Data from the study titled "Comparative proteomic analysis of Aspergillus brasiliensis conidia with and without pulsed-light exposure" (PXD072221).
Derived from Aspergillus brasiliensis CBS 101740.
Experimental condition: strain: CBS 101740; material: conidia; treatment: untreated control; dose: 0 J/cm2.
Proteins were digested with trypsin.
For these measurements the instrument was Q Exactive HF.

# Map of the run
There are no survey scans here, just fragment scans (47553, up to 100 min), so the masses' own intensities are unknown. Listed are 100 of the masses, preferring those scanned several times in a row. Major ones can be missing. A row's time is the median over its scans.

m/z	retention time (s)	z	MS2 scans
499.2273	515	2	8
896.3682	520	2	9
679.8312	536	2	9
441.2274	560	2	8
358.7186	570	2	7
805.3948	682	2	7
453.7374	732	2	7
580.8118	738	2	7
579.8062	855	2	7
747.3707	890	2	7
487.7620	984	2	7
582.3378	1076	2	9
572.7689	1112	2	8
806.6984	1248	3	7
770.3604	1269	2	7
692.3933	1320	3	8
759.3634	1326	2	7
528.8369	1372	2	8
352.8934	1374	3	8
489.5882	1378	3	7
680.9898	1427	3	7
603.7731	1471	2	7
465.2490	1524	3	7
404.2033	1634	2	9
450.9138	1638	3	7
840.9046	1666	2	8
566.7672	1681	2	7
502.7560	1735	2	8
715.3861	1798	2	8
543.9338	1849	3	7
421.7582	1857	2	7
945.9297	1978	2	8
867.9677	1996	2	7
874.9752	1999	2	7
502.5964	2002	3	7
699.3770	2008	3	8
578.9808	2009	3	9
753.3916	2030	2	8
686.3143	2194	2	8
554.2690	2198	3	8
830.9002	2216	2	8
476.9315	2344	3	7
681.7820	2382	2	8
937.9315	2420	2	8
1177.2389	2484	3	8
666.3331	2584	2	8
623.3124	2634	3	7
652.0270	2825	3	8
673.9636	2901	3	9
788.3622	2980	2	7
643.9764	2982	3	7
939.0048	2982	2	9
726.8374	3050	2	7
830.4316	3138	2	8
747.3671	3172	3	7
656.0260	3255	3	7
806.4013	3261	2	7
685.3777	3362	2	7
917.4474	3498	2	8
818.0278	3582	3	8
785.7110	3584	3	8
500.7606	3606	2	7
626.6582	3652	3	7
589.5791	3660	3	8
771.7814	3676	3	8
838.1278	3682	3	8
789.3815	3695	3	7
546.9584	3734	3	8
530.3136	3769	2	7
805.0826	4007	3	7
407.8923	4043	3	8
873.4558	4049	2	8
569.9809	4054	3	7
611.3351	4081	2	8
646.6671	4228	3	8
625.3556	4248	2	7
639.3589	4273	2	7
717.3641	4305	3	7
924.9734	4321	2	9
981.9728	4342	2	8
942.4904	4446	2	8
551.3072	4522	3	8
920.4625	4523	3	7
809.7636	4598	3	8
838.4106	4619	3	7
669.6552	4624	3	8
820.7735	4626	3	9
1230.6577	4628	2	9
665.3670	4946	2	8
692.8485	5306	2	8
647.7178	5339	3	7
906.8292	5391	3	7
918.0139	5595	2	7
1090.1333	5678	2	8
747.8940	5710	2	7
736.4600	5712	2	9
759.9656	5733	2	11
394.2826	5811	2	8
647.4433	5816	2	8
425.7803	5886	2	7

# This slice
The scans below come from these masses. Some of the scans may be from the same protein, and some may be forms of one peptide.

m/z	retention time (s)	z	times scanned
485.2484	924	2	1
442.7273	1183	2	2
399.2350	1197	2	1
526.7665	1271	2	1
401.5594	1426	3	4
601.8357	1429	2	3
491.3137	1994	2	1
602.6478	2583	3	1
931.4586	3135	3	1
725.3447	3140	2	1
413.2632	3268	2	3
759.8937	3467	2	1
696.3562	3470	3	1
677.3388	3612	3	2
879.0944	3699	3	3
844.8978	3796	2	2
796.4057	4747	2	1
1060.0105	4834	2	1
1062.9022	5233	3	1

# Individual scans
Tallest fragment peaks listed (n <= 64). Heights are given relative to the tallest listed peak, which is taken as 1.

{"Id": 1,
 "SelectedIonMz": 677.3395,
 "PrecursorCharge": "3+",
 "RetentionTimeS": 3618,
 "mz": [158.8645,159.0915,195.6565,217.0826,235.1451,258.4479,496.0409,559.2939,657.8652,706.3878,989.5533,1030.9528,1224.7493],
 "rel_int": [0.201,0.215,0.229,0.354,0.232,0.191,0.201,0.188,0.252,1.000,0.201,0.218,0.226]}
What each peak is: y12(2+) at 657.8652, y13(2+) +P at 706.3878, b2 +SE at 217.0826, W immonium at 159.0915
Best match: SESEWPPTAALMEANKIR, probability 0.60
From: Multicopper oxidase (ASPBRDRAFT_197903, A0A1L9UEW8), if the peptide is right

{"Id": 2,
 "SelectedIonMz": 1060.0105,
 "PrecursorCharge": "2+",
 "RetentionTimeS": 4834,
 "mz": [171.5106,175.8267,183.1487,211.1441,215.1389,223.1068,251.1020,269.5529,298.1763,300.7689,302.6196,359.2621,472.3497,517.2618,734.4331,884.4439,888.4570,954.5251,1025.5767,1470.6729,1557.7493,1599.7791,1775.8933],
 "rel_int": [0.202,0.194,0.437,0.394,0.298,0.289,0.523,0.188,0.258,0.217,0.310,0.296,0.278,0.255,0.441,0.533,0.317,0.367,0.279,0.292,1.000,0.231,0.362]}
What each peak is: y3 +LVK at 359.2621, y4 +L at 472.3497, y6 +FD at 734.4331, y8 +GY at 954.5251, y9 +A at 1025.5767, y14 at 1557.7493, y16(2+) +PI at 884.4439, b2 +SY at 251.1020, a2 at 223.1068, internal-PI-CO at 183.1487, internal-PI at 211.1441, internal-PIS at 298.1763
Best match: SYTPISSDNEAGYFDLLVK, probability 0.90
From: NADH-cytochrome b5 reductase (ASPBRDRAFT_664628, A0A1L9UX92)

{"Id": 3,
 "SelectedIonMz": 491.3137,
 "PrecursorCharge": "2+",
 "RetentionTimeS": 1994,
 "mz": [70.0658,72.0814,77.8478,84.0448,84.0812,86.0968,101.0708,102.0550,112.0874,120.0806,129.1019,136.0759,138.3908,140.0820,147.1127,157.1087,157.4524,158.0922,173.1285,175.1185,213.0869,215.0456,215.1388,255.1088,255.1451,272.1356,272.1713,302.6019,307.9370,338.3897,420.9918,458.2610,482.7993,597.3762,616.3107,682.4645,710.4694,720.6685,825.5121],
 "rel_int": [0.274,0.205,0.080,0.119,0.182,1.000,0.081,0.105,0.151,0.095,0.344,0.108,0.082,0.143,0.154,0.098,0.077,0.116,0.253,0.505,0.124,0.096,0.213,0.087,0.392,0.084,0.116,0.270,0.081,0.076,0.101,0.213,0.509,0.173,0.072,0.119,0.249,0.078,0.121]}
What each peak is: y1 +R at 175.1185, y2 +P at 272.1713, y7 at 825.5121, b2 +RD at 272.1356, b5 +VIL at 597.3762, b6 +L at 710.4694, y1-H2O at 157.1087, y1-NH3 at 158.0922, y2-NH3 at 255.1451, b2-NH3 at 255.1088, a6 at 682.4645, precursor-NH3(2+) at 482.7993, P immonium at 70.0658, V immonium at 72.0814, L/I immonium at 86.0968, R-NH3 immonium at 112.0874
Best match: RDVILLPR, probability 0.98
From: Multicopper oxidase (ASPBRDRAFT_197903, A0A1L9UEW8)

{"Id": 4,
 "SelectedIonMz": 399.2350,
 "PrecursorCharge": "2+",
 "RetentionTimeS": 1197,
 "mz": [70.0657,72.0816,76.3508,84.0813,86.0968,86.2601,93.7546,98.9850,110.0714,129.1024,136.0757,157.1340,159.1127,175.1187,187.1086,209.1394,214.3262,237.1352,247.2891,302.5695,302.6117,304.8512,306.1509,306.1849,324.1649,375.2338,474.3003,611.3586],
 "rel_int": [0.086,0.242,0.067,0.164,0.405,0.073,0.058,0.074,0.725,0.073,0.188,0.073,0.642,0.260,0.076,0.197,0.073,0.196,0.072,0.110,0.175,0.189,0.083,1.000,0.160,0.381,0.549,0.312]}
What each peak is: y1 +R at 175.1187, y3 +TV at 375.2338, y4 +V at 474.3003, b2 +HV at 237.1352, b3 +S at 324.1649, b3-H2O at 306.1509, a2 at 209.1394, internal-VS-CO at 159.1127, internal-VS at 187.1086, V immonium at 72.0816, H immonium at 110.0714
Best match: HVSVTVR, probability 0.85
From: Multicopper oxidase (ASPBRDRAFT_197903, A0A1L9UEW8)

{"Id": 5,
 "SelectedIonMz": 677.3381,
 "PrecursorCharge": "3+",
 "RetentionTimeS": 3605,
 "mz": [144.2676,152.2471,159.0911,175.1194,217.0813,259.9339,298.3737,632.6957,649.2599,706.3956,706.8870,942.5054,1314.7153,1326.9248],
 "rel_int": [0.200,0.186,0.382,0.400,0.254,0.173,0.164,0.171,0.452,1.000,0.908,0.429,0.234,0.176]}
What each peak is: y1 +R at 175.1194, y12 at 1314.7153, y13(2+) +P at 706.3956, b2 +SE at 217.0813, W immonium at 159.0911
Best match: SESEWPPTAALMEANKIR, probability 0.60
From: Multicopper oxidase (ASPBRDRAFT_197903, A0A1L9UEW8), if the peptide is right

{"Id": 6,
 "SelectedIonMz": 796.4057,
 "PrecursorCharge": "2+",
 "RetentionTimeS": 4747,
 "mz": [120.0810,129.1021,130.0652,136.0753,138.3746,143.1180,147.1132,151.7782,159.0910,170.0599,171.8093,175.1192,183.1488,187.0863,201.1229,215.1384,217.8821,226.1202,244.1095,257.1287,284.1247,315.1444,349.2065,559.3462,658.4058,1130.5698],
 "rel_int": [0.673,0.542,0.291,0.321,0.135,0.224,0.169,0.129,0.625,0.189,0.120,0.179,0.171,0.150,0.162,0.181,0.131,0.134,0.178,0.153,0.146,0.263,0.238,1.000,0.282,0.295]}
What each peak is: y1 +K at 147.1132, y3 +TT at 349.2065, y5 +PI at 559.3462, y6 +V at 658.4058, b3 +AGW at 315.1444, y1-H2O at 129.1021, internal-IT at 215.1384, internal-GW at 244.1095, F immonium at 120.0810, W immonium at 159.0910
Best match: AGWFDDEIVPITTK, probability 0.90
From: Uncharacterized protein (ASPBRDRAFT_28861, A0A1L9UPP3)

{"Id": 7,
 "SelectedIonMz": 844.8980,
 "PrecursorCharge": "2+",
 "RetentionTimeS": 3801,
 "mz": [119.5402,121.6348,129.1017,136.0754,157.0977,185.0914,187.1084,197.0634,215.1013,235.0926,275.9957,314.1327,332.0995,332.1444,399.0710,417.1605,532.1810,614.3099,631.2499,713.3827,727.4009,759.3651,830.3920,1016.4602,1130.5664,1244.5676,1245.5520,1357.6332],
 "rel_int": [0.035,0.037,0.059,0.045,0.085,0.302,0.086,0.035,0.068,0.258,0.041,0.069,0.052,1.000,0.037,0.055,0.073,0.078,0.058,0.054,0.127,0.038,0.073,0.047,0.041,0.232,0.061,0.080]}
What each peak is: none made
Best match: no confident match

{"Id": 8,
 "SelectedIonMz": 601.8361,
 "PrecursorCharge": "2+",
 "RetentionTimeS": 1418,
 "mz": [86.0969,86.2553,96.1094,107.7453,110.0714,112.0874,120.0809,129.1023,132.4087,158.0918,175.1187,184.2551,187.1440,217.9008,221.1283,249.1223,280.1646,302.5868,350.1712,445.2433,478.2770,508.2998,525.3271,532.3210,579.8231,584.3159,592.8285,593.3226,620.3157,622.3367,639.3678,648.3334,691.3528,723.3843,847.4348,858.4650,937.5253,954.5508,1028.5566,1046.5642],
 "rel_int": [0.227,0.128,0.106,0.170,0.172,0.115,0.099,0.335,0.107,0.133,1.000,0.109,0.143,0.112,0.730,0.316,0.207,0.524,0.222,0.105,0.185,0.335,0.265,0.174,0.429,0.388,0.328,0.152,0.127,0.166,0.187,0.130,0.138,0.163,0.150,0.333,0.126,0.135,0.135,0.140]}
What each peak is: y1 +R at 175.1187, y4 +PPR at 525.3271, y5 +N at 639.3678, y8 +TLT at 954.5508, b2 +TF at 249.1223, b3 +T at 350.1712, b9 at 1028.5566, y1-NH3 at 158.0918, y4-NH3 at 508.2998, y5-NH3 at 622.3367, y6-NH3 at 723.3843, y8-NH3 at 937.5253, b4-H2O at 445.2433, a2 at 221.1283, precursor-H2O(2+) at 592.8285, precursor-NH3(2+) at 593.3226, L/I immonium at 86.0969, R-NH3 immonium at 112.0874, F immonium at 120.0809
Best match: TFTLTNPPRR, probability 0.99
From: Multicopper oxidase (ASPBRDRAFT_197903, A0A1L9UEW8)
Probable second peptide in the scan: HVSPAGAAVGVPLSEKER, charge 3, m/z 602.00; its peaks: b7 at 620.3157, y5 at 648.3334, b8 at 691.3528, y7 at 858.4650

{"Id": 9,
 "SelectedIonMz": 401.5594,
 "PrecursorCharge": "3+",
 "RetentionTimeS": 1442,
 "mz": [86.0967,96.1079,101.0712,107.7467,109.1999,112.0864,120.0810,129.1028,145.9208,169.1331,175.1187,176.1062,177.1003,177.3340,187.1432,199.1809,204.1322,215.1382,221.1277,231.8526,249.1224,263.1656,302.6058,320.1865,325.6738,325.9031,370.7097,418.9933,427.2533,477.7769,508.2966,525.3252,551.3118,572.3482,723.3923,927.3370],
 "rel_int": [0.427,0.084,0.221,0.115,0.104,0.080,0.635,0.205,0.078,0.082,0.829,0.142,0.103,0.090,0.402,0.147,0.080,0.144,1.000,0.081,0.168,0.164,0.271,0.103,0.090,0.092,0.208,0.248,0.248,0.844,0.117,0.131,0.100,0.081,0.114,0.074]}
Same neutral mass as scan 8, in a different charge state and at about the same time. Shared peaks include that scan's b2, y1 and y4.
What each peak is: y1 +R at 175.1187, y4 +PPR at 525.3252, y4(2+) at 263.1656, y5(2+) +N at 320.1865, y6(2+) +T at 370.7097, y7(2+) +L at 427.2533, y8(2+) +T at 477.7769, y9(2+) +F at 551.3118, b2 +TF at 249.1224, y4-NH3 at 508.2966, y6-NH3 at 723.3923, a2 at 221.1277, internal-TL-CO at 187.1432, internal-TL at 215.1382, L/I immonium at 86.0967, R-NH3 immonium at 112.0864, F immonium at 120.0810
Best match: TFTLTNPPRR, probability 0.99
From: Multicopper oxidase (ASPBRDRAFT_197903, A0A1L9UEW8)

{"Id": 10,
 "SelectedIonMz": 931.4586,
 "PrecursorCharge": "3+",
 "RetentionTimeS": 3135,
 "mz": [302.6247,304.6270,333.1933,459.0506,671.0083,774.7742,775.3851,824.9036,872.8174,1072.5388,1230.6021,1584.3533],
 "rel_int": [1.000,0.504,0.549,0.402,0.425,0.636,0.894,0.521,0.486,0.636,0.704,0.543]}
What each peak is: y2 +WK at 333.1933, b9 at 1072.5388, b13(2+) at 775.3851, b14(2+) +V at 824.9036
Best match: RDDFKLPAEPENHVEEGPEIGVWK isolated at M+1, probability 0.60
From: Multicopper oxidase (ASPBRDRAFT_197903, A0A1L9UEW8), if the peptide is right

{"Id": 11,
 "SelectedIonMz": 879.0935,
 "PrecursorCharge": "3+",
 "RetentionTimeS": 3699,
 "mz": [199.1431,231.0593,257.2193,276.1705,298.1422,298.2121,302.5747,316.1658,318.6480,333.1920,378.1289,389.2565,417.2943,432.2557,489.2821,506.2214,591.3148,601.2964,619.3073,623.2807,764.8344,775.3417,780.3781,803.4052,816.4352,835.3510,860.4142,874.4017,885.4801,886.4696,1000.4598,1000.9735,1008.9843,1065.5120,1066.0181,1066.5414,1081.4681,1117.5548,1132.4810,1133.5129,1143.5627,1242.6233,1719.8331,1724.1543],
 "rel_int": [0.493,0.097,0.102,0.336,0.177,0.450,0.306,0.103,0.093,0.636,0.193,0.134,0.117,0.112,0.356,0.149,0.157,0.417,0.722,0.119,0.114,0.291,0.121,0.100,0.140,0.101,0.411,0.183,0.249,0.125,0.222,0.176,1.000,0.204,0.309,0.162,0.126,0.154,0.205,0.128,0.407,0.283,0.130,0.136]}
What each peak is: y2 +WK at 333.1920, y3 +V at 432.2557, y4 +G at 489.2821, y8 at 885.4801, y10 +EE at 1143.5627, y11 +V at 1242.6233, y15 at 1719.8331, y15(2+) at 860.4142, y18(2+) +PAE at 1008.9843, y19(2+) +L at 1065.5120, b2 +DD at 231.0593, b3 +F at 378.1289, b4 +K at 506.2214, b5 +L at 619.3073, y2-NH3 at 316.1658, y18-NH3(2+) at 1000.4598, b5-H2O at 601.2964, a5 at 591.3148, internal-FK at 276.1705, internal-FKL at 389.2565, y19(2+)+i at 1066.0181
Best match: DDFKLPAEPENHVEEGPEIGVWK, probability 0.99
From: Multicopper oxidase (ASPBRDRAFT_197903, A0A1L9UEW8)

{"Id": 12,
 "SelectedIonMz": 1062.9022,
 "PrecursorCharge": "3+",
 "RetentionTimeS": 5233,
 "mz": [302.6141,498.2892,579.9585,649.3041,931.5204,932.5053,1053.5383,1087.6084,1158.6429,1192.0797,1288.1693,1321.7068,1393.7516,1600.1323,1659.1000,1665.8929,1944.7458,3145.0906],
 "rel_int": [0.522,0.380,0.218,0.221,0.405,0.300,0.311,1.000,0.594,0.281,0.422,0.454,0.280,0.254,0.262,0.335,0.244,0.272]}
What each peak is: y9 at 931.5204, y11 +GV at 1087.6084, y12 +A at 1158.6429, y13 +Y at 1321.7068, y25(2+) at 1288.1693, b5 at 498.2892, b16 at 1665.8929
Best match: GVDILIGDVANRDDVLQAYAGVDTVISALGR isolated at M+1, probability 0.60
From: NmrA-like domain-containing protein (ASPBRDRAFT_43635, A0A1L9UKM9), if the peptide is right

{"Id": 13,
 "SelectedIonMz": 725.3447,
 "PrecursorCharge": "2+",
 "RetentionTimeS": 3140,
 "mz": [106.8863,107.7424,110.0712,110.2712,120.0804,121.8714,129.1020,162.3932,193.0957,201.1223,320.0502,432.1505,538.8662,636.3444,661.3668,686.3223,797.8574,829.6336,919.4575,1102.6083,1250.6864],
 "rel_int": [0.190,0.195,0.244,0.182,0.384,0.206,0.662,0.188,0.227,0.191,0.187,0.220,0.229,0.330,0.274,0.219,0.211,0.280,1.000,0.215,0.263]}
What each peak is: y6 at 636.3444, y9 +PAD at 919.4575, b4 at 432.1505, F immonium at 120.0804
Best match: GMQDVPADVAFGSR, probability 0.60
From: Dolichyl-phosphate-mannose--protein mannosyltransferase (ASPBRDRAFT_191517, A0A1L9V2X0), if the peptide is right

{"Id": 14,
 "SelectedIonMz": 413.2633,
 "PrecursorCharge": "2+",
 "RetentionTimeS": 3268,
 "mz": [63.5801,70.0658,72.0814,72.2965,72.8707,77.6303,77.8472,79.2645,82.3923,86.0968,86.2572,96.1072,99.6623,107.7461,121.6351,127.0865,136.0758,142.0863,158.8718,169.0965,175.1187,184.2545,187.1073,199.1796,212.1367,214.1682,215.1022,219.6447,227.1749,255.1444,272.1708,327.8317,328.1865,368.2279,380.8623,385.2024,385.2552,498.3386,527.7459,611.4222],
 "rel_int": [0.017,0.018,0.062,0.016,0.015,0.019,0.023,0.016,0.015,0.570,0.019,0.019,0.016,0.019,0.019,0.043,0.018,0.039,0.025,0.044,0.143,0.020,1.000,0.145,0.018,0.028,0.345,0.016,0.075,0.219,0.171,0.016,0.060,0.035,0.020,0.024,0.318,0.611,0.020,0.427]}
What each peak is: y1 +R at 175.1187, y2 +P at 272.1708, y3 +L at 385.2552, y4 +L at 498.3386, y5 +I at 611.4222, b2 +DV at 215.1022, b3 +I at 328.1865, y2-NH3 at 255.1444, y3-NH3 at 368.2279, a2 at 187.1073, internal-IL-CO at 199.1796, internal-IL at 227.1749, P immonium at 70.0658, V immonium at 72.0814, L/I immonium at 86.0968
Best match: DVILLPR, probability 0.99
From: Multicopper oxidase (ASPBRDRAFT_197903, A0A1L9UEW8)

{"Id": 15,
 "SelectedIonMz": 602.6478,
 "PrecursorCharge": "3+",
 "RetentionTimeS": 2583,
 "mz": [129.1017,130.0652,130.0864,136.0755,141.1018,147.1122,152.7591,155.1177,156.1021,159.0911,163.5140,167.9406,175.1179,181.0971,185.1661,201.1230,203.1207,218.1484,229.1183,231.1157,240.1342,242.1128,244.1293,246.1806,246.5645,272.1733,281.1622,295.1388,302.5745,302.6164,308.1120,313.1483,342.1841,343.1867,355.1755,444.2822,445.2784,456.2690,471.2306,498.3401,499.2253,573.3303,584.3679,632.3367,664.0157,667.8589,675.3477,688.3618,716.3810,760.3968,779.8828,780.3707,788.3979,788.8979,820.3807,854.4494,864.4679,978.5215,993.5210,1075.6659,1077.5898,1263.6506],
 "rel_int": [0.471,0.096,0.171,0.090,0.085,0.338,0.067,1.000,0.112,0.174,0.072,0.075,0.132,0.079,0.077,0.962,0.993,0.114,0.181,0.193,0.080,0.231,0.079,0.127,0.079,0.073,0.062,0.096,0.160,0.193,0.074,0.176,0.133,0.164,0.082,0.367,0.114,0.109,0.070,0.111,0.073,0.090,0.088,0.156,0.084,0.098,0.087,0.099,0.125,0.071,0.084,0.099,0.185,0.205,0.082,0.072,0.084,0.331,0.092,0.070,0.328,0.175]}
What each peak is: y1 +K at 147.1122, y2 +V at 246.1806, y4 +PT at 444.2822, y5 +E at 573.3303, y7 +YK at 864.4679, y8 +N at 978.5215, y9 +V at 1077.5898, y10 +W at 1263.6506, y10(2+) at 632.3367, y11(2+) +A at 667.8589, y12(2+) +P at 716.3810, y14(2+) +SG at 788.3979, b2 +VM at 231.1157, y1-H2O at 129.1017, y1-NH3 at 130.0864, a2 at 203.1207, internal-SGP at 242.1128, internal-SGPA at 313.1483, internal-PAW at 355.1755, internal-AWVN at 471.2306, Y immonium at 136.0755, W immonium at 159.0911, y14(2+)+i at 788.8979
Best match: VMSGPAWVNYKEPTVK, probability 0.99
From: Multicopper oxidase (ASPBRDRAFT_197903, A0A1L9UEW8)

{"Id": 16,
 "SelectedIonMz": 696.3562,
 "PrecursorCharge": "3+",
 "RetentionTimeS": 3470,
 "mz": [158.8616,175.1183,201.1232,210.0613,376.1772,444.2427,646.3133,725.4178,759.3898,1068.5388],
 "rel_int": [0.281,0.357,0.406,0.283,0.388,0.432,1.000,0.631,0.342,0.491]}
What each peak is: y4 at 376.1772, y7 +GNV at 646.3133, y8 +L at 759.3898, b4 at 444.2427, b7 +PAL at 725.4178, b10 +VED at 1068.5388
Best match: SKLDPALVEDVC(cam)LGNVGDGK isolated at M+1, probability 0.90
From: Uncharacterized protein (ASPBRDRAFT_28861, A0A1L9UPP3)

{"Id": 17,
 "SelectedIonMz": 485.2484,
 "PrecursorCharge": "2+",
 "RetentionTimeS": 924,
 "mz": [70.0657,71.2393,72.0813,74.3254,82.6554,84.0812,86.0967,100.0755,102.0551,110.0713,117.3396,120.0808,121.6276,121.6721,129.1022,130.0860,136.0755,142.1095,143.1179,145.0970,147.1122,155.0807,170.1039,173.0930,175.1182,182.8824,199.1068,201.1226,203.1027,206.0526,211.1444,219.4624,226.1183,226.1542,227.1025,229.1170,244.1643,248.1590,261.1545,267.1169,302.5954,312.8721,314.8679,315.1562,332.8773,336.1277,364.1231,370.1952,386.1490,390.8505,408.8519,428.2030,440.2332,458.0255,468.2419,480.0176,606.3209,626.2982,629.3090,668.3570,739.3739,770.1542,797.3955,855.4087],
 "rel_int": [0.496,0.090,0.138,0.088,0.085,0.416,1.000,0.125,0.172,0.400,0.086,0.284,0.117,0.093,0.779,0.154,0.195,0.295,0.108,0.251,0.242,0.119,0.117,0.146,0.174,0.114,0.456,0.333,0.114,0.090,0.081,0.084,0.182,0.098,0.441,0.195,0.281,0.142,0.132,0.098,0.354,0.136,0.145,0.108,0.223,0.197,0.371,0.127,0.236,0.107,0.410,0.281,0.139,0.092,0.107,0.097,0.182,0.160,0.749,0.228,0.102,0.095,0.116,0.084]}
What each peak is: y1 +K at 147.1122, y2 +T at 248.1590, y4 +GY at 468.2419, y6 +SL at 668.3570, y7 +E at 797.3955, b2 +AT at 173.0930, y1-H2O at 129.1022, y1-NH3 at 130.0860, b2-H2O at 155.0807, a2 at 145.0970, K-NH3 immonium at 84.0812, L/I immonium at 86.0967, E immonium at 102.0551, Y immonium at 136.0755
Best match: ATESLGYTK, probability 0.99
From: NADH-cytochrome b5 reductase (ASPBRDRAFT_664628, A0A1L9UX92)

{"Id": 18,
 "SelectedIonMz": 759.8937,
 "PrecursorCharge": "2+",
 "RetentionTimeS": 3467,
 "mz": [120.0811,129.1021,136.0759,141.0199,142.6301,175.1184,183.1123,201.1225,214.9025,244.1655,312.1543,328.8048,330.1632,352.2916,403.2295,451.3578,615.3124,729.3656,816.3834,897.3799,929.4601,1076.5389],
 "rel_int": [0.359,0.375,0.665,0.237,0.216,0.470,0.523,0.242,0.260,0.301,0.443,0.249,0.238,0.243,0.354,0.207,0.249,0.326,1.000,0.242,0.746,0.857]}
What each peak is: y1 +R at 175.1184, y3 +EV at 403.2295, y5 +PD at 615.3124, y6 +N at 729.3656, y7 +S at 816.3834, y8 +L at 929.4601, y9 +F at 1076.5389, b2 +VT at 201.1225, b3 +E at 330.1632, b2-H2O at 183.1123, b3-H2O at 312.1543, F immonium at 120.0811
Best match: VTELFLSNPDEVR, probability 0.99
From: Aminomethyltransferase (ASPBRDRAFT_149724, A0A1L9UQT6)

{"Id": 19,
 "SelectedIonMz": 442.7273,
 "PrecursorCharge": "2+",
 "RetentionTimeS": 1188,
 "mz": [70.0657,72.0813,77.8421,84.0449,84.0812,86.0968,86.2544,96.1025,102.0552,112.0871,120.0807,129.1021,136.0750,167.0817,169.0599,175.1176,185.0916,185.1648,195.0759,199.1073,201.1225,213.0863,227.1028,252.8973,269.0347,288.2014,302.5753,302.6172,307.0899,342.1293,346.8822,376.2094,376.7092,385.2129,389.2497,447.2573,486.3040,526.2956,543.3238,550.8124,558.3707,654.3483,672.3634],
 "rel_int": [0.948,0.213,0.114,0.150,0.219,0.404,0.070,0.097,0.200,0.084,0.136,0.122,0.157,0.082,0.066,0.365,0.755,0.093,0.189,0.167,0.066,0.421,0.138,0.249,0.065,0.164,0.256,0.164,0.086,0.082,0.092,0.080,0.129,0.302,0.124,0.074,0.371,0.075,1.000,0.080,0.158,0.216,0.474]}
What each peak is: y1 +R at 175.1176, y2 +L at 288.2014, y3 +T at 389.2497, y4 +P at 486.3040, y5 +G at 543.3238, y6 +E at 672.3634, y7(2+) +P at 385.2129, b2 +DP at 213.0863, b3 +E at 342.1293, y5-NH3 at 526.2956, y6-H2O at 654.3483, y7-H2O(2+) at 376.2094, b2-H2O at 195.0759, a2 at 185.0916, internal-PT at 199.1073, internal-PE at 227.1028, P immonium at 70.0657, E-H2O immonium at 84.0449, L/I immonium at 86.0968, E immonium at 102.0552, R-NH3 immonium at 112.0871
Best match: DPEGPTLR, probability 0.99
From: Multicopper oxidase (ASPBRDRAFT_197903, A0A1L9UEW8)

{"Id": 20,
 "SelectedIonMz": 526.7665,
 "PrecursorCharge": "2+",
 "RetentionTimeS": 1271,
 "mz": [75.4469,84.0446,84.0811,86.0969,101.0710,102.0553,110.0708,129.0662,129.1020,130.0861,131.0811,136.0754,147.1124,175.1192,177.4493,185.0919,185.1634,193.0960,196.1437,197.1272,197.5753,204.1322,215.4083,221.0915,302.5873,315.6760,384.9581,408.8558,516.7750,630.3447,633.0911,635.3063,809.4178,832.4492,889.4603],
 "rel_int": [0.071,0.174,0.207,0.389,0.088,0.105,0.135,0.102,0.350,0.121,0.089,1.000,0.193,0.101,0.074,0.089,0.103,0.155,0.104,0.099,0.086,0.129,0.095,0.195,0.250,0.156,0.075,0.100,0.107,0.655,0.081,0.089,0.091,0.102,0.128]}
What each peak is: y1 +K at 147.1124, y2 +G at 204.1322, y6 at 630.3447, y6(2+) at 315.6760, y9 +GTT at 889.4603, b2 +YG at 221.0915, y1-H2O at 129.1020, y1-NH3 at 130.0861, a2 at 193.0960, E-H2O immonium at 84.0446, K-NH3 immonium at 84.0811, L/I immonium at 86.0969, E immonium at 102.0553, Y immonium at 136.0754
Best match: YGTTPESLGK, probability 0.99
From: Uncharacterized protein (ASPBRDRAFT_28861, A0A1L9UPP3)

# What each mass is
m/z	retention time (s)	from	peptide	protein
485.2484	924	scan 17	ATESLGYTK	NADH-cytochrome b5 reductase (A0A1L9UX92)
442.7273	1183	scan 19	DPEGPTLR	Multicopper oxidase (A0A1L9UEW8)
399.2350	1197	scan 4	HVSVTVR	Multicopper oxidase (A0A1L9UEW8)
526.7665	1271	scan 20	YGTTPESLGK	Uncharacterized protein (A0A1L9UPP3)
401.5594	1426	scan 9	TFTLTNPPRR	Multicopper oxidase (A0A1L9UEW8)
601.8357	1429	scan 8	TFTLTNPPRR	Multicopper oxidase (A0A1L9UEW8)
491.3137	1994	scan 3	RDVILLPR	Multicopper oxidase (A0A1L9UEW8)
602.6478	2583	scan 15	VMSGPAWVNYKEPTVK	Multicopper oxidase (A0A1L9UEW8)
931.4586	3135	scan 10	RDDFKLPAEPENHVEEGPEIGVWK isolated at M+1 (uncertain)	Multicopper oxidase (A0A1L9UEW8), if the peptide is right
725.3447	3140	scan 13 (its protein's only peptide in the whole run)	GMQDVPADVAFGSR (uncertain)	Dolichyl-phosphate-mannose--protein mannosyltransferase (A0A1L9V2X0), if the peptide is right (rests on one peptide)
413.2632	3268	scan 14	DVILLPR	Multicopper oxidase (A0A1L9UEW8)
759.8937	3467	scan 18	VTELFLSNPDEVR	Aminomethyltransferase (A0A1L9UQT6)
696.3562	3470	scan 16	SKLDPALVEDVC(cam)LGNVGDGK isolated at M+1	Uncharacterized protein (A0A1L9UPP3)
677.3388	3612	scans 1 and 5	SESEWPPTAALMEANKIR (uncertain)	Multicopper oxidase (A0A1L9UEW8), if the peptide is right
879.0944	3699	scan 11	DDFKLPAEPENHVEEGPEIGVWK	Multicopper oxidase (A0A1L9UEW8)
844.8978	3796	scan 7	not assigned	-
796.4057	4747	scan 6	AGWFDDEIVPITTK	Uncharacterized protein (A0A1L9UPP3)
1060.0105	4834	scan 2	SYTPISSDNEAGYFDLLVK	NADH-cytochrome b5 reductase (A0A1L9UX92)
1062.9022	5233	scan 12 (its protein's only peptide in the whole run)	GVDILIGDVANRDDVLQAYAGVDTVISALGR isolated at M+1 (uncertain)	NmrA-like domain-containing protein (A0A1L9UKM9), if the peptide is right (rests on one peptide)

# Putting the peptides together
- Scans 2 and 17: 2 peptides of NADH-cytochrome b5 reductase (ASPBRDRAFT_664628, A0A1L9UX92). These scans cover residues 111-129 and 283-291 of its 305 residues.
- Scans 3, 4, 8, 9, 11, 14, 15 and 19: 7 peptides of Multicopper oxidase (ASPBRDRAFT_197903, A0A1L9UEW8). These scans cover residues 78-85, 146-152, 486-524 and 616-632 of its 716 residues. Scans 1, 5 and 10 may belong here too.
- Scans 6, 16 and 20: 3 peptides of Uncharacterized protein (ASPBRDRAFT_28861, A0A1L9UPP3). These scans cover residues 70-89, 209-222 and 244-253 of its 418 residues.